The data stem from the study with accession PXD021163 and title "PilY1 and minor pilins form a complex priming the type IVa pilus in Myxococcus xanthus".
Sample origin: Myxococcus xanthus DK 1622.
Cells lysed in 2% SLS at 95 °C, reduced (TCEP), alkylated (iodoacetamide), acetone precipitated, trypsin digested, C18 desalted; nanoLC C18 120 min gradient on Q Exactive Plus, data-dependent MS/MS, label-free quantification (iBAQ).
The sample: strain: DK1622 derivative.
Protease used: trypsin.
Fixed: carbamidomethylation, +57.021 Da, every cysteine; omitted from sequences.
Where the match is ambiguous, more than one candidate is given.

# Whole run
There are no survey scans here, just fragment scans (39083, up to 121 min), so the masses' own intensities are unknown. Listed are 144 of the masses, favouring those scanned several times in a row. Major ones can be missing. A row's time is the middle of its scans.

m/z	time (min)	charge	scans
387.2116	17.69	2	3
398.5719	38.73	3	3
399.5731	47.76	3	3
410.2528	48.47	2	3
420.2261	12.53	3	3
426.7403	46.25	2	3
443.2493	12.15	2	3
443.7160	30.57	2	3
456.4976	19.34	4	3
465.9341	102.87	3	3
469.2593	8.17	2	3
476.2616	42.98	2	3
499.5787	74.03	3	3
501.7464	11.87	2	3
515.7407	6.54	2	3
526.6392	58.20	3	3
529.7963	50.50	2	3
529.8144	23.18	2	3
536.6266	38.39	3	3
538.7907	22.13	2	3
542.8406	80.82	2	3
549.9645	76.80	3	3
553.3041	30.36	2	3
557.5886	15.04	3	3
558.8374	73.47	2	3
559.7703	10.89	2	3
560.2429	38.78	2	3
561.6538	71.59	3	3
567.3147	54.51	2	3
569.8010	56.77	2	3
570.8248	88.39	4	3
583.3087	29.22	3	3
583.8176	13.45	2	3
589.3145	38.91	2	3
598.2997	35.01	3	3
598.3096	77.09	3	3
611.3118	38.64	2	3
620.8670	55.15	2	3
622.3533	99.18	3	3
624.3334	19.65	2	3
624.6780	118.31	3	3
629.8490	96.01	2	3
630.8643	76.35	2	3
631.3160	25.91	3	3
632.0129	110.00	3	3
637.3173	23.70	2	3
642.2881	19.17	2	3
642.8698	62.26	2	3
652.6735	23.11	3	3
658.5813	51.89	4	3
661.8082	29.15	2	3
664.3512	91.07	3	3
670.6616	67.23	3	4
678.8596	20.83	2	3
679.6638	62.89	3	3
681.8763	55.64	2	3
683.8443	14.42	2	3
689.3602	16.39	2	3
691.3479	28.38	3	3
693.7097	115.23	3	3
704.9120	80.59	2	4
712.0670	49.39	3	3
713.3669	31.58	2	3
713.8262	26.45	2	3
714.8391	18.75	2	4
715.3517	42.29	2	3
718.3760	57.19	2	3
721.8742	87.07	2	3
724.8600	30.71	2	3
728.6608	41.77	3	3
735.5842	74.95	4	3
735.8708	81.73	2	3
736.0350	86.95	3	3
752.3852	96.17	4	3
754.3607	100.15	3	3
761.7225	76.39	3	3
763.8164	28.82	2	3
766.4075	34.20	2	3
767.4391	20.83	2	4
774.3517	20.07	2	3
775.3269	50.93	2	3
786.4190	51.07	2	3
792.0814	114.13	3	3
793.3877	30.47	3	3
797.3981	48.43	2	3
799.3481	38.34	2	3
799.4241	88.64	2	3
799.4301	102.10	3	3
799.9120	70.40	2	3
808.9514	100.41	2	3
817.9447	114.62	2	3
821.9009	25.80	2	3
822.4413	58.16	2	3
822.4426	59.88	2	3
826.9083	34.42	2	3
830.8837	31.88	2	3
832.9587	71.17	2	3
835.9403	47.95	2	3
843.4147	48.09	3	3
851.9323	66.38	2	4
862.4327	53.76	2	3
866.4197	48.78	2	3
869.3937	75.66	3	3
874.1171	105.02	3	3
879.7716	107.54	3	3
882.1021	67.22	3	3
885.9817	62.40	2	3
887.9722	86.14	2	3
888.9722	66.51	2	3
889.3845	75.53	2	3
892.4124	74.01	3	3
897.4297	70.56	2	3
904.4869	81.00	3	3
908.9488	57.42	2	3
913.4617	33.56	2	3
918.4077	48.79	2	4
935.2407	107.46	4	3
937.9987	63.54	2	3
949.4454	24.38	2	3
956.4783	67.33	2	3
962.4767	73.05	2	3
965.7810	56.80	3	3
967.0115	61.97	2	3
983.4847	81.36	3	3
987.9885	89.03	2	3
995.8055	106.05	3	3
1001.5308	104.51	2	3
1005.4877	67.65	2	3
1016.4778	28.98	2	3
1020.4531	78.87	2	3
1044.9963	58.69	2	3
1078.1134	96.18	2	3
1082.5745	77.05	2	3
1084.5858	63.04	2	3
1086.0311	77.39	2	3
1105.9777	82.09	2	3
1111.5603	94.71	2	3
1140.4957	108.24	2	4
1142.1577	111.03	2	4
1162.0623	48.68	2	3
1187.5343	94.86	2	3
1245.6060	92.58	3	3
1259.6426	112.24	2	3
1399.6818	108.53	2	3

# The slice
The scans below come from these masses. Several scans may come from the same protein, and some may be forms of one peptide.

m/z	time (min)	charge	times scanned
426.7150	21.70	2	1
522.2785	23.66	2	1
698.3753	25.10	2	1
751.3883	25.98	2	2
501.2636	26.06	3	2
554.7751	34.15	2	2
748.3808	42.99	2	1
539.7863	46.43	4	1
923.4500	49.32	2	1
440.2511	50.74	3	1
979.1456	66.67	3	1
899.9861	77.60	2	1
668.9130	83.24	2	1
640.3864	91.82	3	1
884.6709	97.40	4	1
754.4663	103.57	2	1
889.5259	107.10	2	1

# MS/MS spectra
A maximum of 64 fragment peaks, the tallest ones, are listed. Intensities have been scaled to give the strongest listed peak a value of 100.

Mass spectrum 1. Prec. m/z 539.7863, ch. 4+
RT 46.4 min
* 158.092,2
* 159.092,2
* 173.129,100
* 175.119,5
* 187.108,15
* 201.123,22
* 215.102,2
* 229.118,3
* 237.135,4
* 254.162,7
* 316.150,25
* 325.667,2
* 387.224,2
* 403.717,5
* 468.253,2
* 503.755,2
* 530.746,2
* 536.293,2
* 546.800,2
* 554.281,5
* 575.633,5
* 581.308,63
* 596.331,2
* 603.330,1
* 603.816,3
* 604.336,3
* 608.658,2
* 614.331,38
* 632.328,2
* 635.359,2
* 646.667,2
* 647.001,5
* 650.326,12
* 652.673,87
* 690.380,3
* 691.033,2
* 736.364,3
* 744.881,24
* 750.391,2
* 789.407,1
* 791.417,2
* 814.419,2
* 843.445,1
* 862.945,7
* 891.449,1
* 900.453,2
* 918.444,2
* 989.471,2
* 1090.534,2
Ion assignments: 175.119 [y1 +R] | 650.326 [y6] | 325.667 [y6++] | 403.717 [y7++ +R] | 503.755 [y9++ +AE] | 554.281 [y10++ +T] | 603.816 [y11++ +V] | 744.881 [y14++ +PGQ] | 581.308 [y16+++ +PR] | 614.331 [y17+++ +V] | 652.673 [y18+++ +D] | 201.123 [b2 +SL] | 316.150 [b3 +D] | 158.092 [y1-NH3] | 789.407 [y7-NH3] | 918.444 [y8-NH3] | 1090.534 [y10-NH3] | 736.364 [y14-NH3++] | 814.419 [y15-NH3++] | 862.945 [y16-NH3++] | 173.129 [a2] | 187.108 [internal DV-CO] | 215.102 [internal DV] | 229.118 [internal LD] | 254.162 [internal PR] | 536.293 [internal PRPGQ] | 635.359 [internal PRPGQV]
Suggested sequence: SLDVPRPGQVTAERPSFSGR
Confidence in the match: 99%
Protein: Lipoprotein (MXAN_2792, Q1D8L4)

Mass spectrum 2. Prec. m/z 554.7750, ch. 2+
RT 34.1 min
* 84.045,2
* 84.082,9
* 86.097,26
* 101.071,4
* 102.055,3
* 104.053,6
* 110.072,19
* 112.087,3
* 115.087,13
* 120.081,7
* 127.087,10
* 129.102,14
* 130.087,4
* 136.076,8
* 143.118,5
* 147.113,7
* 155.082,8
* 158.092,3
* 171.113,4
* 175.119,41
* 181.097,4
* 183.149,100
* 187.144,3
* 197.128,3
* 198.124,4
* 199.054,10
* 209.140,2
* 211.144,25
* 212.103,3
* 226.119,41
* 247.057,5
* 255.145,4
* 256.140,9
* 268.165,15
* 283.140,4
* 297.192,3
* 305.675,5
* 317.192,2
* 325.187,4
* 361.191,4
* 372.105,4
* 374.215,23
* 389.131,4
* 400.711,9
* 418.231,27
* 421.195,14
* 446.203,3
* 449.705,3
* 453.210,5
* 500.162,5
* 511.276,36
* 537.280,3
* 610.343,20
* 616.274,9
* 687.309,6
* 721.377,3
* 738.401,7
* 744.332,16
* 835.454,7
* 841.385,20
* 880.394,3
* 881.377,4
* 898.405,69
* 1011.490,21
Ion assignments: 175.119 [y1 +R] | 453.210 [y3 +YD] | 616.274 [y4 +Y] | 687.309 [y5 +A] | 744.332 [y6 +G] | 841.385 [y7 +P] | 421.195 [y7++] | 898.405 [y8 +G] | 449.705 [y8++] | 1011.490 [y9 +L] | 211.144 [b2 +PL] | 268.165 [b3 +G] | 158.092 [y1-NH3] | 880.394 [y8-H2O] | 881.377 [y8-NH3] | 183.149 [a2] | 127.087 [internal GP-CO] | 143.118 [internal LG-CO] | 155.082 [internal GP] | 171.113 [internal LG] | 212.103 [internal GPG] | 226.119 [internal PGA] | 283.140 [internal GPGA] | 325.187 [internal LGPG] | 86.097 [imm. L/I] | 112.087 [imm. R-NH3] | 136.076 [imm. Y]
Suggested sequence: PLGPGAYYDR
Confidence in the match: 99%
Protein: Lipoprotein (MXAN_2792, Q1D8L4)

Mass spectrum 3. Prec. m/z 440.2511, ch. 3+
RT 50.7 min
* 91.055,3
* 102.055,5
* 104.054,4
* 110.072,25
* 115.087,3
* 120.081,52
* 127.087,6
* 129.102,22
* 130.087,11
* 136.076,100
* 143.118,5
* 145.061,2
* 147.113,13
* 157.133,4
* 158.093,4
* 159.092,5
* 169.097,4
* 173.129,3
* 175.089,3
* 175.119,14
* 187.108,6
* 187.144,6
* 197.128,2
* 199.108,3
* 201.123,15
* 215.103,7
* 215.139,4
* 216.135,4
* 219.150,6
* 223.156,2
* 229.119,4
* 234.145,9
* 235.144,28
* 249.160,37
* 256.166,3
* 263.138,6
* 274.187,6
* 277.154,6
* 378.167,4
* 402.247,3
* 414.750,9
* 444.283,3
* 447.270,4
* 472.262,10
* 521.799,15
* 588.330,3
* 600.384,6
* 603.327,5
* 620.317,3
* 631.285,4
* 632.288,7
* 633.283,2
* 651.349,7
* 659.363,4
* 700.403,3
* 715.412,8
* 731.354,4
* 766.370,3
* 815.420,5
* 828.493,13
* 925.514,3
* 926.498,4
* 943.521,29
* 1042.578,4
Ion assignments: 147.113 [y1 +K] | 234.145 [y2 +S] | 444.283 [y4 +PL] | 600.384 [y5 +R] | 715.412 [y6 +D] | 828.493 [y7 +L] | 414.750 [y7++] | 943.521 [y8 +D] | 472.262 [y8++] | 1042.578 [y9 +V] | 521.799 [y9++] | 603.327 [y10++ +Y] | 277.154 [b2 +LY] | 129.102 [y1-H2O] | 130.087 [y1-NH3] | 216.135 [y2-H2O] | 925.514 [y8-H2O] | 926.498 [y8-NH3] | 249.160 [a2] | 173.129 [internal LS-CO] | 187.108 [internal VD-CO] | 201.123 [internal LS] | 215.103 [internal VD] | 229.119 [internal DL] | 235.144 [internal YV-CO] | 263.138 [internal YV] | 378.167 [internal YVD] | 136.076 [imm. Y]
Suggested sequence: LYVDLDRPLSK
Confidence in the match: 99%
Protein: Release factor glutamine methyltransferase (prmC, Q1D2Q8)

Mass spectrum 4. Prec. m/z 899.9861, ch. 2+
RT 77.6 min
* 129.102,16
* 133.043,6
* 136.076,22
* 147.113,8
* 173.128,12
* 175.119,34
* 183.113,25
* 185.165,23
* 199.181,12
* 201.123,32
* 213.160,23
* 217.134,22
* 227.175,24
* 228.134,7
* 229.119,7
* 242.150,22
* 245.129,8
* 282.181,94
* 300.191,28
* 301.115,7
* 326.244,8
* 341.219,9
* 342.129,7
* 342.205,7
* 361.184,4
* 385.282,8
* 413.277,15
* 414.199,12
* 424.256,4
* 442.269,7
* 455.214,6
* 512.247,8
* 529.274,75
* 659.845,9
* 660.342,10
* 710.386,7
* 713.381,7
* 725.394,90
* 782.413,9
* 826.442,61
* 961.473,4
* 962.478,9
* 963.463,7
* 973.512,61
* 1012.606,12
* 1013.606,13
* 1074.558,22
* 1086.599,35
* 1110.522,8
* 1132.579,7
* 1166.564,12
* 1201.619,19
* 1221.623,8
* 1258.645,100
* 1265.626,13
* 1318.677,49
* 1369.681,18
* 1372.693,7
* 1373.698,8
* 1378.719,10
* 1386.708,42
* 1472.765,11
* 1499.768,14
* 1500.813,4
Ion assignments: 175.119 [y1 +R] | 361.184 [y3 +GE] | 529.274 [y5 +PA] | 725.394 [y7 +PV] | 826.442 [y8 +T] | 973.512 [y9 +F] | 1086.599 [y10 +L] | 1201.619 [y11 +D] | 1258.645 [y12 +G] | 1386.708 [y13 +Q] | 201.123 [b2 +VT] | 300.191 [b3 +V] | 413.277 [b4 +L] | 713.381 [b7 +QGD] | 512.247 [y5-NH3] | 1369.681 [y13-NH3] | 183.113 [b2-H2O] | 282.181 [b3-H2O] | 173.128 [a2] | 385.282 [a4] | 185.165 [internal VL-CO] | 213.160 [internal VL] | 229.119 [internal DL] | 242.150 [internal LQ] | 301.115 [internal QGD] | 341.219 [internal VLQ] | 414.199 [internal LQGD] | 442.269 [internal TVLQ]
Suggested sequence: VTVLQGDLFTPVPAGER
Confidence in the match: 99%
Protein: Release factor glutamine methyltransferase (prmC, Q1D2Q8)

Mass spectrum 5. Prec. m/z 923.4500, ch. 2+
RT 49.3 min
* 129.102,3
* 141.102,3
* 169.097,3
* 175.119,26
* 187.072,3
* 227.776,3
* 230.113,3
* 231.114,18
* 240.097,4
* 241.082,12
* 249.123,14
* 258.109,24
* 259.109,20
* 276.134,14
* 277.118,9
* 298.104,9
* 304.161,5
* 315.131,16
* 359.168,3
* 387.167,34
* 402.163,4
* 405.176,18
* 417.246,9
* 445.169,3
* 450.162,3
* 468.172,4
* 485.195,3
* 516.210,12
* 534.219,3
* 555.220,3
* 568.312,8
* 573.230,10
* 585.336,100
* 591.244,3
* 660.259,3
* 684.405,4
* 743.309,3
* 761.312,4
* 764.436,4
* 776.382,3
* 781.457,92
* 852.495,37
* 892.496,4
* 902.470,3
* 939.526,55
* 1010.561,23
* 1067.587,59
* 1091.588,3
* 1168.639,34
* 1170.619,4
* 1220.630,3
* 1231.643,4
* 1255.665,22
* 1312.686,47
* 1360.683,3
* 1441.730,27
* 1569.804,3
Ion assignments: 175.119 [y1 +R] | 304.161 [y2 +E] | 417.246 [y3 +L] | 585.336 [y5 +PA] | 684.405 [y6 +V] | 781.457 [y7 +P] | 852.495 [y8 +A] | 939.526 [y9 +S] | 1010.561 [y10 +A] | 1067.587 [y11 +G] | 1168.639 [y12 +T] | 1255.665 [y13 +S] | 1312.686 [y14 +G] | 1441.730 [y15 +E] | 277.118 [b2 +EF] | 405.176 [b3 +Q] | 534.219 [b4 +E] | 591.244 [b5 +G] | 568.312 [y5-NH3] | 764.436 [y7-NH3] | 259.109 [b2-H2O] | 387.167 [b3-H2O] | 516.210 [b4-H2O] | 573.230 [b5-H2O] | 660.259 [b6-H2O] | 761.312 [b7-H2O] | 249.123 [a2] | 141.102 [internal AP-CO] | 169.097 [internal AP] | 187.072 [internal EG] | 230.113 [internal TGA] | 240.097 [internal QE-H2O] | 258.109 [internal QE] | 276.134 [internal FQ] | 315.131 [internal QEG] | 402.163 [internal QEGS]
Suggested sequence: EFQEGSTGASAPVPALER
Confidence in the match: 99%
Protein: Lipoprotein (MXAN_2792, Q1D8L4)

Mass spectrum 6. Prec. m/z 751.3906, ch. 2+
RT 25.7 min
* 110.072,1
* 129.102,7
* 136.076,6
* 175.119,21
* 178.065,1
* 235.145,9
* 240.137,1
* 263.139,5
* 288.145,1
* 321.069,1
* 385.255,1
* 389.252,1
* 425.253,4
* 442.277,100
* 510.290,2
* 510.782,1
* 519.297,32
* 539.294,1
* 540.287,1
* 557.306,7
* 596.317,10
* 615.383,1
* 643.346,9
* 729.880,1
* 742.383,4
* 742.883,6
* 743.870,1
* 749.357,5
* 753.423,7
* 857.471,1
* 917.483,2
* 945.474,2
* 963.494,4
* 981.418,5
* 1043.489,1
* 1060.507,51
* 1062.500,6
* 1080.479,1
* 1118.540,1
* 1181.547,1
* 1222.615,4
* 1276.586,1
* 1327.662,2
Ion assignments: 175.119 [y1 +R] | 385.255 [y3 +PL] | 442.277 [y4 +G] | 557.306 [y5 +D] | 753.423 [y7 +PV] | 519.297 [y9++ +QR] | 263.139 [b2 +YV] | 749.357 [b6] | 945.474 [b8 +PV] | 1060.507 [b9 +D] | 1327.662 [b12 +GPL] | 425.253 [y4-NH3] | 539.294 [y5-H2O] | 510.290 [y9-H2O++] | 510.782 [y9-NH3++] | 1222.615 [y11-NH3] | 1043.489 [b9-NH3] | 235.145 [a2] | 917.483 [a8] | 742.383 [p-H2O++] | 742.883 [p-NH3++] | 136.076 [imm. Y]
Suggested sequence: YVSDQRPVDGPLR
Confidence in the match: 99%
Protein: Lipoprotein (MXAN_2792, Q1D8L4)

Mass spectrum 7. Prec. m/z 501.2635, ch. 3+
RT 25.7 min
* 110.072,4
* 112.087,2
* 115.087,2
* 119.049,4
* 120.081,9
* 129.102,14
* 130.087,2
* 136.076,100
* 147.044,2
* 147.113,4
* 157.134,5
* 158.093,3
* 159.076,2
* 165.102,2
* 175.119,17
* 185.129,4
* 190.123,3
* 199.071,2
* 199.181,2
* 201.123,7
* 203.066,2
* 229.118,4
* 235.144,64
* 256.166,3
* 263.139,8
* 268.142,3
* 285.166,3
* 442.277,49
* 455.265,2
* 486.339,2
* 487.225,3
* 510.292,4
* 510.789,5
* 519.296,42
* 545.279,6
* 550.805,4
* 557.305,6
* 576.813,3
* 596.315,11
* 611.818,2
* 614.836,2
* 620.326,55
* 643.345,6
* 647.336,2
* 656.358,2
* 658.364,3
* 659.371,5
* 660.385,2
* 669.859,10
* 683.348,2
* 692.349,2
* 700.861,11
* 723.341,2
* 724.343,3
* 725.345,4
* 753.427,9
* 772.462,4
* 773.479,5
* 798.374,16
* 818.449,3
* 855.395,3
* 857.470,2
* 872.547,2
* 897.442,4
Same neutral mass as scan 6, at another charge and at about the same time. Recurring here: scan 6's b2, y1, y4, y5, y7 and y9++.
Ion assignments: 175.119 [y1 +R] | 442.277 [y4 +GPL] | 557.305 [y5 +D] | 753.427 [y7 +PV] | 455.265 [y8++ +R] | 519.296 [y9++ +Q] | 576.813 [y10++ +D] | 620.326 [y11++ +S] | 669.859 [y12++ +V] | 263.139 [b2 +YV] | 158.093 [y1-NH3] | 510.292 [y9-H2O++] | 611.818 [y11-NH3++] | 235.144 [a2] | 203.066 [internal SD] | 285.166 [internal QR] | 487.225 [internal SDQR] | 112.087 [imm. R-NH3] | 136.076 [imm. Y]
Suggested sequence: YVSDQRPVDGPLR
Confidence in the match: 99%
Protein: Lipoprotein (MXAN_2792, Q1D8L4)

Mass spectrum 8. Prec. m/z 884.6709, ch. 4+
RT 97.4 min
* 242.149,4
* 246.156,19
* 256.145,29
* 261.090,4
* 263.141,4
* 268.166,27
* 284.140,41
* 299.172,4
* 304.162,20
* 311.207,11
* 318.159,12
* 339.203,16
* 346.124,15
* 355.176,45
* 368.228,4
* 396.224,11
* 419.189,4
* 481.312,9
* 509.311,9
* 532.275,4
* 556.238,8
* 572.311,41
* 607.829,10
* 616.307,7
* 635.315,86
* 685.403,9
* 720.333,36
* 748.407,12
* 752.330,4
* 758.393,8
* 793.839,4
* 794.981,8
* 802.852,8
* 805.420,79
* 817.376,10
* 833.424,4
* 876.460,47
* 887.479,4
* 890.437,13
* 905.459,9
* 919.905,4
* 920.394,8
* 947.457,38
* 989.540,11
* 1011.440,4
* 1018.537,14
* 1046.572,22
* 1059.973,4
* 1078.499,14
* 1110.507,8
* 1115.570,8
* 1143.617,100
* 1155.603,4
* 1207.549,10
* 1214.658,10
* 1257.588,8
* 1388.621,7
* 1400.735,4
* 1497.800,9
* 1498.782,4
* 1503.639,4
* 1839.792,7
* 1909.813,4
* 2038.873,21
Ion assignments: 246.156 [y2 +AR] | 635.315 [y5 +PYE] | 318.159 [y5++] | 748.407 [y6 +L] | 805.420 [y7 +G] | 876.460 [y8 +A] | 989.540 [y9 +L] | 1046.572 [y10 +G] | 1143.617 [y11 +P] | 572.311 [y11++] | 1214.658 [y12 +A] | 607.829 [y12++] | 1400.735 [y13 +W] | 1497.800 [y14 +P] | 346.124 [b3 +TED] | 1011.440 [b9] | 1110.507 [b10 +V] | 1257.588 [b11 +F] | 1388.621 [b12 +M] | 1503.639 [b13 +D] | 752.330 [b13++] | 802.852 [b14++ +T] | 919.905 [b16++ +YA] | 1909.813 [b17 +A] | 2038.873 [b18 +E] | 793.839 [b14-H2O++] | 242.149 [internal GLA] | 256.145 [internal PW-CO] | 268.166 [internal PGL] | 284.140 [internal PW] | 299.172 [internal GLAG] | 339.203 [internal APGL] | 355.176 [internal PWA] | 396.224 [internal PGLAG] | 509.311 [internal PGLAGL]
Suggested sequence: TEDLEGTQHVFMDTYAAEPWAPGLAGLPYEAR
Confidence in the match: 99%
Protein: Lipoprotein (MXAN_2792, Q1D8L4)

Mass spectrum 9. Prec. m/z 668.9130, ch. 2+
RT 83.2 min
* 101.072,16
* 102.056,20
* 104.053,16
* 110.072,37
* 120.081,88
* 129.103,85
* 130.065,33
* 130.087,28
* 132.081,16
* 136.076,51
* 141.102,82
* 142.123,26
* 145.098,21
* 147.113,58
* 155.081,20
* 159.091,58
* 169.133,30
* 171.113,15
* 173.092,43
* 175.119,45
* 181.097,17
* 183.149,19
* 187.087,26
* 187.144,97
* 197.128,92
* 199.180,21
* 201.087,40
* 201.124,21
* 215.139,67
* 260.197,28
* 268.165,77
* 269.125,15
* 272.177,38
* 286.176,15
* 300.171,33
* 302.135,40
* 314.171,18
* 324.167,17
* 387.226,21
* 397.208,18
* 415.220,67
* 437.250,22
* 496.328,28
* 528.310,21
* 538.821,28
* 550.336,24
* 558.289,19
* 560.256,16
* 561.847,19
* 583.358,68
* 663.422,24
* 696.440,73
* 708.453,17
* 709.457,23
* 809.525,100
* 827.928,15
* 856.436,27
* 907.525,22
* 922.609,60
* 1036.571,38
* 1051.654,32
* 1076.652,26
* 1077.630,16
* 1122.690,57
Ion assignments: 147.113 [y1 +K] | 260.197 [y2 +L] | 496.328 [y4 +HV] | 583.358 [y5 +S] | 696.440 [y6 +L] | 809.525 [y7 +L] | 922.609 [y8 +I] | 1051.654 [y9 +E] | 1122.690 [y10 +A] | 561.847 [y10++] | 215.139 [b2 +LT] | 286.176 [b3 +A] | 415.220 [b4 +E] | 1077.630 [b10] | 129.103 [y1-H2O] | 130.087 [y1-NH3] | 197.128 [b2-H2O] | 268.165 [b3-H2O] | 397.208 [b4-H2O] | 187.144 [a2] | 387.226 [a4] | 145.098 [internal TA-CO] | 155.081 [internal TA-H2O] | 173.092 [internal TA] | 201.087 [internal AE] | 201.124 [internal LS] | 302.135 [internal TAE] | 314.171 [internal AEI] | 324.167 [internal SHV] | 437.250 [internal LSHV] | 102.056 [imm. E] | 110.072 [imm. H]
Suggested sequence: LTAEILLSHVLK
Confidence in the match: 99%
Protein: Release factor glutamine methyltransferase (prmC, Q1D2Q8)

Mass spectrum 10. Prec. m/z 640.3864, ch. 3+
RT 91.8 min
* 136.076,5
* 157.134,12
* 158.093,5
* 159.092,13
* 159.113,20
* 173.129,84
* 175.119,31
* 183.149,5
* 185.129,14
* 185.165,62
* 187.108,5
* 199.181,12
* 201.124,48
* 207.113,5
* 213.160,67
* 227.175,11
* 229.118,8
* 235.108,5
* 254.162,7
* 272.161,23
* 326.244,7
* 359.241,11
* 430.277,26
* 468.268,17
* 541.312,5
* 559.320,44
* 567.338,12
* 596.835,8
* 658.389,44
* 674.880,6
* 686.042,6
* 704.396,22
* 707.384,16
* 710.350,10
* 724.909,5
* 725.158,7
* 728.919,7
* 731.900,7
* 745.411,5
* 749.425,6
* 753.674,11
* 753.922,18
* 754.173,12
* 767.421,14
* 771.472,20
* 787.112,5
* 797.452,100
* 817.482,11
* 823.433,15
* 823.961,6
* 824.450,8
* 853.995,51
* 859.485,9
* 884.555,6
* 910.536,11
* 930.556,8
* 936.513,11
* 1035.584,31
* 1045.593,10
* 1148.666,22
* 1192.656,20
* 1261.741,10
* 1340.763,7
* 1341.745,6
Ion assignments: 175.119 [y1 +R] | 359.241 [y3 +AL] | 430.277 [y4 +A] | 559.320 [y5 +E] | 658.389 [y6 +V] | 771.472 [y7 +L] | 884.555 [y8 +L] | 797.452 [y14++] | 853.995 [y15++ +I] | 910.536 [y16++ +L] | 213.160 [b2 +VL] | 326.244 [b3 +I] | 1035.584 [b9] | 1148.666 [b10 +L] | 1261.741 [b11 +L] | 158.093 [y1-NH3] | 541.312 [y5-H2O] | 185.165 [a2] | 157.134 [internal AL-CO] | 185.129 [internal AL] | 199.181 [internal LI-CO] | 227.175 [internal LI] | 229.118 [internal VE] | 254.162 [internal PR] | 710.350 [internal PRPETE]
Suggested sequence: VLIPRPETELLVEAALR
Confidence in the match: 90%
Protein: Release factor glutamine methyltransferase (prmC, Q1D2Q8)
Likely co-fragmented peptide: TVALANGVFDLLHVGHVR, charge 3, m/z 640.03; its peaks: 201.124 [b2] | 272.161 [b3] | 468.268 [y4] | 567.338 [y5] | 704.396 [y6] | 817.482 [y7] | 1045.593 [y9] | 1192.656 [y10]

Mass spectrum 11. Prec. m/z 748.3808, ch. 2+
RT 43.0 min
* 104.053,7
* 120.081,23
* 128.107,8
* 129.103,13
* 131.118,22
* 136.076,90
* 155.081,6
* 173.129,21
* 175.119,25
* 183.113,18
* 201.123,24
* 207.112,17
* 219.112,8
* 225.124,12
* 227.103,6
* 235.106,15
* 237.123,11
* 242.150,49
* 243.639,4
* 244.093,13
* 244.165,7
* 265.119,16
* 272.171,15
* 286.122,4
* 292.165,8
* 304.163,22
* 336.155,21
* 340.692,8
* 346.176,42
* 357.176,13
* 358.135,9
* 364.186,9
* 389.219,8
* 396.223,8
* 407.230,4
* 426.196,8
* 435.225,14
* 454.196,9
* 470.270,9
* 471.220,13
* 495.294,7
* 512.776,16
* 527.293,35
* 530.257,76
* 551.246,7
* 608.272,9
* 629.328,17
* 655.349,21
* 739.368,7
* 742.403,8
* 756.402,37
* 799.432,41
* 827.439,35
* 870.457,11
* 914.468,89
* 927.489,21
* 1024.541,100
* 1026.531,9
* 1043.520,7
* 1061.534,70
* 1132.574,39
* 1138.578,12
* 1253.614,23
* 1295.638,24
Ion assignments: 175.119 [y1 +R] | 272.171 [y2 +P] | 470.270 [y4 +PT] | 527.293 [y5 +G] | 655.349 [y6 +Q] | 756.402 [y7 +T] | 827.439 [y8 +A] | 914.468 [y9 +S] | 1061.534 [y10 +F] | 1132.574 [y11 +A] | 1295.638 [y12 +Y] | 201.123 [b2 +VT] | 364.186 [b3 +Y] | 435.225 [b4 +A] | 1043.520 [y10-H2O] | 183.113 [b2-H2O] | 346.176 [b3-H2O] | 173.129 [a2] | 407.230 [a4] | 739.368 [p-H2O++] | 155.081 [internal GP] | 207.112 [internal YA-CO] | 219.112 [internal AF] | 235.106 [internal YA] | 237.123 [internal TY-CO] | 265.119 [internal TY] | 336.155 [internal TYA] | 120.081 [imm. F] | 136.076 [imm. Y]
Suggested sequence: VTYAFSATQGPTPR
Confidence in the match: 99%
Protein: Lipoprotein (MXAN_2792, Q1D8L4)

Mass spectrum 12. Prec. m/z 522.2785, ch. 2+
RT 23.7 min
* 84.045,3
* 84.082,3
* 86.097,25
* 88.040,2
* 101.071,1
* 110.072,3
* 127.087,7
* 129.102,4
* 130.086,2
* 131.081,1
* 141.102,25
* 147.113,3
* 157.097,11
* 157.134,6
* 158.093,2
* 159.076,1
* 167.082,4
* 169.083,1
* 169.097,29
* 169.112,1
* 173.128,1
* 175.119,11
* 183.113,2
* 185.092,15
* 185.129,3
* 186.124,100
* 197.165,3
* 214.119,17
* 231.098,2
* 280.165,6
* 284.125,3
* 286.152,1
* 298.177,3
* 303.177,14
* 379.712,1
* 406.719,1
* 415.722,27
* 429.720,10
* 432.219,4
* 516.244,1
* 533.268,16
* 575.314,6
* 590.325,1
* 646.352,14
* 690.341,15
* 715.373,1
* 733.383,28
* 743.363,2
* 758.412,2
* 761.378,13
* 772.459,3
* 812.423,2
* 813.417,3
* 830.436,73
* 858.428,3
Ion assignments: 175.119 [y1 +R] | 303.177 [y2 +Q] | 432.219 [y3 +E] | 533.268 [y4 +T] | 646.352 [y5 +I] | 733.383 [y6 +S] | 830.436 [y7 +P] | 415.722 [y7++] | 214.119 [b2 +NV] | 158.093 [y1-NH3] | 286.152 [y2-NH3] | 516.244 [y4-NH3] | 715.373 [y6-H2O] | 812.423 [y7-H2O] | 813.417 [y7-NH3] | 406.719 [y7-H2O++] | 186.124 [a2] | 157.097 [internal PS-CO] | 167.082 [internal PS-H2O] | 185.092 [internal PS] | 231.098 [internal TE] | 280.165 [internal PSI-H2O] | 298.177 [internal PSI] | 84.045 [imm. E-H2O] | 86.097 [imm. L/I] | 101.071 [imm. Q]
Suggested sequence: NVPSITEQR
Confidence in the match: 99%
Protein: Lipoprotein (MXAN_2792, Q1D8L4)

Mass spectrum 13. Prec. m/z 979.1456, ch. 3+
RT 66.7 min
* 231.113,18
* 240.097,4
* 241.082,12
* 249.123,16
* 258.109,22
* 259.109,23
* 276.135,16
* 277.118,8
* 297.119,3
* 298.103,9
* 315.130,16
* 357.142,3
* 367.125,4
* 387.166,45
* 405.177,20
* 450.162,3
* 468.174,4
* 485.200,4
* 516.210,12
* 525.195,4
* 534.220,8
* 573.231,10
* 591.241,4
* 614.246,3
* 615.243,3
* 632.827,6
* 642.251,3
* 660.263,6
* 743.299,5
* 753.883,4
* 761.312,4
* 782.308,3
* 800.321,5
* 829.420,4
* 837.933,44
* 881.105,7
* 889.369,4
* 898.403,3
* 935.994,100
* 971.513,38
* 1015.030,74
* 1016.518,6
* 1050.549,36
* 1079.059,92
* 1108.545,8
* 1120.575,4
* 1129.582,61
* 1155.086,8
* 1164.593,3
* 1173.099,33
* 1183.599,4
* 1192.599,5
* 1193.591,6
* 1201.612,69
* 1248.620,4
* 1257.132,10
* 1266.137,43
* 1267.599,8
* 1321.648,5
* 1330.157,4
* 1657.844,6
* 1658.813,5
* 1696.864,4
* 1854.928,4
Against scan 5, this peptide measures about 1089.53 Da heavier. Recurring here: scan 5's b2, b3, b4 and b5.
Ion assignments: 898.403 [y8] | 1108.545 [y10 +PL] | 632.827 [y11++ +R] | 753.883 [y13++ +LE] | 837.933 [y15++ +PA] | 935.994 [y17++ +PV] | 971.513 [y18++ +A] | 1015.030 [y19++ +S] | 1050.549 [y20++ +A] | 1079.059 [y21++ +G] | 1129.582 [y22++ +T] | 1173.099 [y23++ +S] | 1201.612 [y24++ +G] | 1266.137 [y25++ +E] | 1330.157 [y26++ +Q] | 277.118 [b2 +EF] | 405.177 [b3 +Q] | 534.220 [b4 +E] | 591.241 [b5 +G] | 1657.844 [y15-NH3] | 829.420 [y15-NH3++] | 1120.575 [y22-H2O++] | 1164.593 [y23-NH3++] | 1192.599 [y24-H2O++] | 1257.132 [y25-H2O++] | 1321.648 [y26-NH3++] | 259.109 [b2-H2O] | 387.166 [b3-H2O] | 516.210 [b4-H2O] | 573.231 [b5-H2O] | 660.263 [b6-H2O] | 761.312 [b7-H2O] | 889.369 [b9-H2O] | 249.123 [a2] | 240.097 [internal QE-H2O] | 258.109 [internal QE] | 276.135 [internal FQ] | 297.119 [internal QEG-H2O] | 315.130 [internal QEG]
Suggested sequence: EFQEGSTGASAPVPALERPLGPGAYYDR
Confidence in the match: 99%
Protein: Lipoprotein (MXAN_2792, Q1D8L4)

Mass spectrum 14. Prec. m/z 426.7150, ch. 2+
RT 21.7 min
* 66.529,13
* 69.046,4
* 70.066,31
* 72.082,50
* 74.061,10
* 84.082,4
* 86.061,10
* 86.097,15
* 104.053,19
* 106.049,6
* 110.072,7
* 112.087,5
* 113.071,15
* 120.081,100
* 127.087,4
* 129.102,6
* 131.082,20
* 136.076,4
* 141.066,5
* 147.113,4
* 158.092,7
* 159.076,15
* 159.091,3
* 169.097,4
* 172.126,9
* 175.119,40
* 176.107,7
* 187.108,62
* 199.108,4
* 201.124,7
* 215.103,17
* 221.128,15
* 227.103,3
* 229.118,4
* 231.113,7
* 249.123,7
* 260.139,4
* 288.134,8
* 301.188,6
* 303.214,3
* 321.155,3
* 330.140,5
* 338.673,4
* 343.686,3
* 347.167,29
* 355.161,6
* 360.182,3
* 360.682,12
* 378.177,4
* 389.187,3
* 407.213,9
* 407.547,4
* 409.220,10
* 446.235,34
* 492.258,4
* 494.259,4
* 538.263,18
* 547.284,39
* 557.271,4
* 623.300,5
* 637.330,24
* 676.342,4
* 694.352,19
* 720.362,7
Ion assignments: 175.119 [y1 +R] | 347.167 [y3 +GD] | 446.235 [y4 +V] | 547.284 [y5 +T] | 694.352 [y6 +F] | 159.076 [b2 +GT] | 158.092 [y1-NH3] | 330.140 [y3-NH3] | 676.342 [y6-H2O] | 338.673 [y6-H2O++] | 141.066 [b2-H2O] | 288.134 [b3-H2O] | 131.082 [a2] | 201.124 [internal TV] | 221.128 [internal TF-CO] | 231.113 [internal TF-H2O] | 249.123 [internal TF] | 72.082 [imm. V] | 74.061 [imm. T] | 112.087 [imm. R-NH3] | 120.081 [imm. F]
Suggested sequence: GTFTVGDR
Confidence in the match: 99%
Protein: Lipoprotein (MXAN_2792, Q1D8L4)

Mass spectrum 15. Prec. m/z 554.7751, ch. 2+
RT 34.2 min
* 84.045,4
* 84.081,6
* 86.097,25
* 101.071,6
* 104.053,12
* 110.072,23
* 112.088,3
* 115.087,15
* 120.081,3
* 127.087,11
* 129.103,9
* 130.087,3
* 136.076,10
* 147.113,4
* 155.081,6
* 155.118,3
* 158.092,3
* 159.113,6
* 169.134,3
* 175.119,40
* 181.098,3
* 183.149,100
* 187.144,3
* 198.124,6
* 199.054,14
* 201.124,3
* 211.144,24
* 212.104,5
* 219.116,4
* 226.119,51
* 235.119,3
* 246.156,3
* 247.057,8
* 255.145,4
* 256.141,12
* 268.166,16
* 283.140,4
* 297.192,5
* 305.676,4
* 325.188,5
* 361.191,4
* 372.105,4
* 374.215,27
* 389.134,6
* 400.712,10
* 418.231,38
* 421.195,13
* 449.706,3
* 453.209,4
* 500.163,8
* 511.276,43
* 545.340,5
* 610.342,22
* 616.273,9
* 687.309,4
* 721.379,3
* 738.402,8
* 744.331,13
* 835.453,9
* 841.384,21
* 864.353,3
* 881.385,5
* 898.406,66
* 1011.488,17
The same precursor as scan 2 and at about the same time. Recurring here: that scan's y4, y5, y6, y7, y7++, y8, y8++ and y9.
Ion assignments: 175.119 [y1 +R] | 453.209 [y3 +YD] | 616.273 [y4 +Y] | 687.309 [y5 +A] | 744.331 [y6 +G] | 841.384 [y7 +P] | 421.195 [y7++] | 898.406 [y8 +G] | 449.706 [y8++] | 1011.488 [y9 +L] | 211.144 [b2 +PL] | 268.166 [b3 +G] | 158.092 [y1-NH3] | 881.385 [y8-NH3] | 183.149 [a2] | 127.087 [internal GP-CO] | 155.081 [internal GP] | 212.104 [internal GPG] | 226.119 [internal PGA] | 283.140 [internal GPGA] | 325.188 [internal LGPG] | 86.097 [imm. L/I] | 112.088 [imm. R-NH3] | 136.076 [imm. Y]
Suggested sequence: PLGPGAYYDR
Confidence in the match: 99%
Protein: Lipoprotein (MXAN_2792, Q1D8L4)

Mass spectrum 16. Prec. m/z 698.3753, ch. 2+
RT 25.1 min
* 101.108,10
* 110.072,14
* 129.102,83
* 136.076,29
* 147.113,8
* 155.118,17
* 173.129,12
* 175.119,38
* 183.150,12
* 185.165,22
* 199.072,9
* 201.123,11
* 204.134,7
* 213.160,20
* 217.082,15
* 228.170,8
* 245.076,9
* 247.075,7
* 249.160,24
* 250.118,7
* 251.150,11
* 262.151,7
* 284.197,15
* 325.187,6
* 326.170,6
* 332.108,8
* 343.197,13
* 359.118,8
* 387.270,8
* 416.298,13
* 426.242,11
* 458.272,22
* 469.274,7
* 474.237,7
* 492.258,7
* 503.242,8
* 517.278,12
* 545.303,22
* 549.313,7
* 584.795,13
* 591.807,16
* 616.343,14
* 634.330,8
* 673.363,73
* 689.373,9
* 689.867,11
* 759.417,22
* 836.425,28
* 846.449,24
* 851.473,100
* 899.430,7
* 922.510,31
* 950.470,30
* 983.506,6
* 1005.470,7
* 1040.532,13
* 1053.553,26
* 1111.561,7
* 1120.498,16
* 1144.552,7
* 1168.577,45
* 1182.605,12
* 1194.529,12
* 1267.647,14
Ion assignments: 175.119 [y1 +R] | 387.270 [y3 +VL] | 851.473 [y7] | 426.242 [y7++] | 922.510 [y8 +A] | 1053.553 [y9 +M] | 1168.577 [y10 +D] | 584.795 [y10++] | 1267.647 [y11 +V] | 634.330 [y11++] | 228.170 [b2 +KV] | 343.197 [b3 +D] | 474.237 [b4 +M] | 325.187 [b3-H2O] | 326.170 [b3-NH3] | 101.108 [a1] | 689.373 [p-H2O++] | 689.867 [p-NH3++] | 110.072 [imm. H]
Suggested sequence: KVDMAPTHEVLR
Confidence in the match: 99%
Protein: Lipoprotein (MXAN_2792, Q1D8L4)

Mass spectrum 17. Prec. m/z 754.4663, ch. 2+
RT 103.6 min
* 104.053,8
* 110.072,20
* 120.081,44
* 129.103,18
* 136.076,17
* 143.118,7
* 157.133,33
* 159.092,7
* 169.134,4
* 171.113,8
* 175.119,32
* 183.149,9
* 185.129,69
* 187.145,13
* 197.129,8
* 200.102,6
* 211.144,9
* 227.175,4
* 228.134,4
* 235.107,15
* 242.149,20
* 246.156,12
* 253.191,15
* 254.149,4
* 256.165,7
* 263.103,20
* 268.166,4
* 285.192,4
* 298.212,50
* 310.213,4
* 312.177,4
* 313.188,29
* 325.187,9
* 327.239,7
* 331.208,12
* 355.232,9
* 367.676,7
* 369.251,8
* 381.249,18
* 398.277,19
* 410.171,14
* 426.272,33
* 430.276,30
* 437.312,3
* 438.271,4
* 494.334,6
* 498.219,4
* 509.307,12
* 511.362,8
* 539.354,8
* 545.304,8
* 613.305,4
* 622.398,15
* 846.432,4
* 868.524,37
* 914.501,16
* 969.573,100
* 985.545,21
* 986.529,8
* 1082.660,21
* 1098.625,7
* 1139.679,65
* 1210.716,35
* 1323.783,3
Ion assignments: 175.119 [y1 +R] | 430.276 [y4 +AAI] | 545.304 [y5 +D] | 868.524 [y8 +IPL] | 969.573 [y9 +T] | 1082.660 [y10 +I] | 1139.679 [y11 +G] | 1210.716 [y12 +A] | 185.129 [b2 +AL] | 298.212 [b3 +L] | 369.251 [b4 +A] | 426.272 [b5 +G] | 539.354 [b6 +I] | 622.398 [b7-H2O] | 157.133 [a2] | 398.277 [a5] | 511.362 [a6] | 143.118 [internal GI-CO] | 171.113 [internal GI] | 183.149 [internal IP-CO] | 211.144 [internal IP] | 227.175 [internal LL] | 242.149 [internal LAG] | 256.165 [internal AAI] | 355.232 [internal LLAG]
Suggested sequence: ALLAGITIPLDAAIR
Confidence in the match: 99%
Protein: ABC transporter, permease protein (MXAN_5698, Q1D0I7)

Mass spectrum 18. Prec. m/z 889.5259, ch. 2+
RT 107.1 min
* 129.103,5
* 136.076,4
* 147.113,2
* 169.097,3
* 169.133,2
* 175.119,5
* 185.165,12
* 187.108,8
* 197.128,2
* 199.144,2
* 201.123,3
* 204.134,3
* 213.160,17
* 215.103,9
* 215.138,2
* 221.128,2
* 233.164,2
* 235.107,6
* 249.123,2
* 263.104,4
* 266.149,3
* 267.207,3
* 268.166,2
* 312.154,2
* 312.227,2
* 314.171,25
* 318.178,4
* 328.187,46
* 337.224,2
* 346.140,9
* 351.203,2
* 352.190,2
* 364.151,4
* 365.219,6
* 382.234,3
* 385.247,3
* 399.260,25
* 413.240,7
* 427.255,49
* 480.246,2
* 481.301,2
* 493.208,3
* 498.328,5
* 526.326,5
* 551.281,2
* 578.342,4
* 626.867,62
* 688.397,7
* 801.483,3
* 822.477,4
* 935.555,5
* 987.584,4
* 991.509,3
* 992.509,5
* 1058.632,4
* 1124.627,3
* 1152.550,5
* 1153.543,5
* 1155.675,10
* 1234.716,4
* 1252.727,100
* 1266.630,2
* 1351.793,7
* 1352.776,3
Ion assignments: 147.113 [y1 +K] | 204.134 [y2 +G] | 318.178 [y4 +GG] | 688.397 [y8] | 801.483 [y9 +L] | 987.584 [y11 +VS] | 1155.675 [y13 +PA] | 578.342 [y13++] | 1252.727 [y14 +P] | 626.867 [y14++] | 1351.793 [y15 +V] | 213.160 [b2 +LV] | 328.187 [b3 +D] | 427.255 [b4 +V] | 526.326 [b5 +V] | 129.103 [y1-H2O] | 187.108 [y2-NH3] | 185.165 [a2] | 399.260 [a4] | 498.328 [a5] | 169.097 [internal PA] | 169.133 [internal VP-CO] | 197.128 [internal VP] | 199.144 [internal VV] | 201.123 [internal SL] | 215.103 [internal VD] | 266.149 [internal PPA] | 268.166 [internal PAV] | 314.171 [internal VDV] | 365.219 [internal VPPA] | 413.240 [internal VDVV]
Suggested sequence: LVDVVPPAVSLGSLLGGGK
Confidence in the match: 99%
Protein: ABC transporter, permease protein (MXAN_5698, Q1D0I7)

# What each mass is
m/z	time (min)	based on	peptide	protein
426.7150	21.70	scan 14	GTFTVGDR	Lipoprotein (Q1D8L4)
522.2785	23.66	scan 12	NVPSITEQR	Lipoprotein (Q1D8L4)
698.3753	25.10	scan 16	KVDMAPTHEVLR	Lipoprotein (Q1D8L4)
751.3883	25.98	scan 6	YVSDQRPVDGPLR	Lipoprotein (Q1D8L4)
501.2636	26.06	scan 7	YVSDQRPVDGPLR	Lipoprotein (Q1D8L4)
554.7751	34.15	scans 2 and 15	PLGPGAYYDR	Lipoprotein (Q1D8L4)
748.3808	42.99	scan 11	VTYAFSATQGPTPR	Lipoprotein (Q1D8L4)
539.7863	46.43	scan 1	SLDVPRPGQVTAERPSFSGR	Lipoprotein (Q1D8L4)
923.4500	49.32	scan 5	EFQEGSTGASAPVPALER	Lipoprotein (Q1D8L4)
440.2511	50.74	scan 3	LYVDLDRPLSK	prmC
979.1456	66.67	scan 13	EFQEGSTGASAPVPALERPLGPGAYYDR	Lipoprotein (Q1D8L4)
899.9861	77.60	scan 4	VTVLQGDLFTPVPAGER	prmC
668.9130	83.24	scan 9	LTAEILLSHVLK	prmC
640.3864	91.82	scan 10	VLIPRPETELLVEAALR	prmC
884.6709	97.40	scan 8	TEDLEGTQHVFMDTYAAEPWAPGLAGLPYEAR	Lipoprotein (Q1D8L4)
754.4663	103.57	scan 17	ALLAGITIPLDAAIR	ABC transporter, permease protein (Q1D0I7)
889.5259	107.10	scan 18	LVDVVPPAVSLGSLLGGGK	ABC transporter, permease protein (Q1D0I7)

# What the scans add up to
- Scans 1, 2, 5, 6, 7, 8, 11, 12, 13, 14, 15 and 16: 10 peptides of Lipoprotein (MXAN_2792, Q1D8L4). These scans cover residues 60-73, 131-150, 157-169, 208-247 and 308-356 of its 392 residues.
- Scans 3, 4, 9 and 10: 4 peptides of Release factor glutamine methyltransferase (prmC, Q1D2Q8). These scans cover residues 29-40, 46-56, 95-111 and 170-186 of its 293 residues.
- Scans 17 and 18: 2 peptides of ABC transporter, permease protein (MXAN_5698, Q1D0I7). These scans cover residues 60-78 and 220-234 of its 427 residues.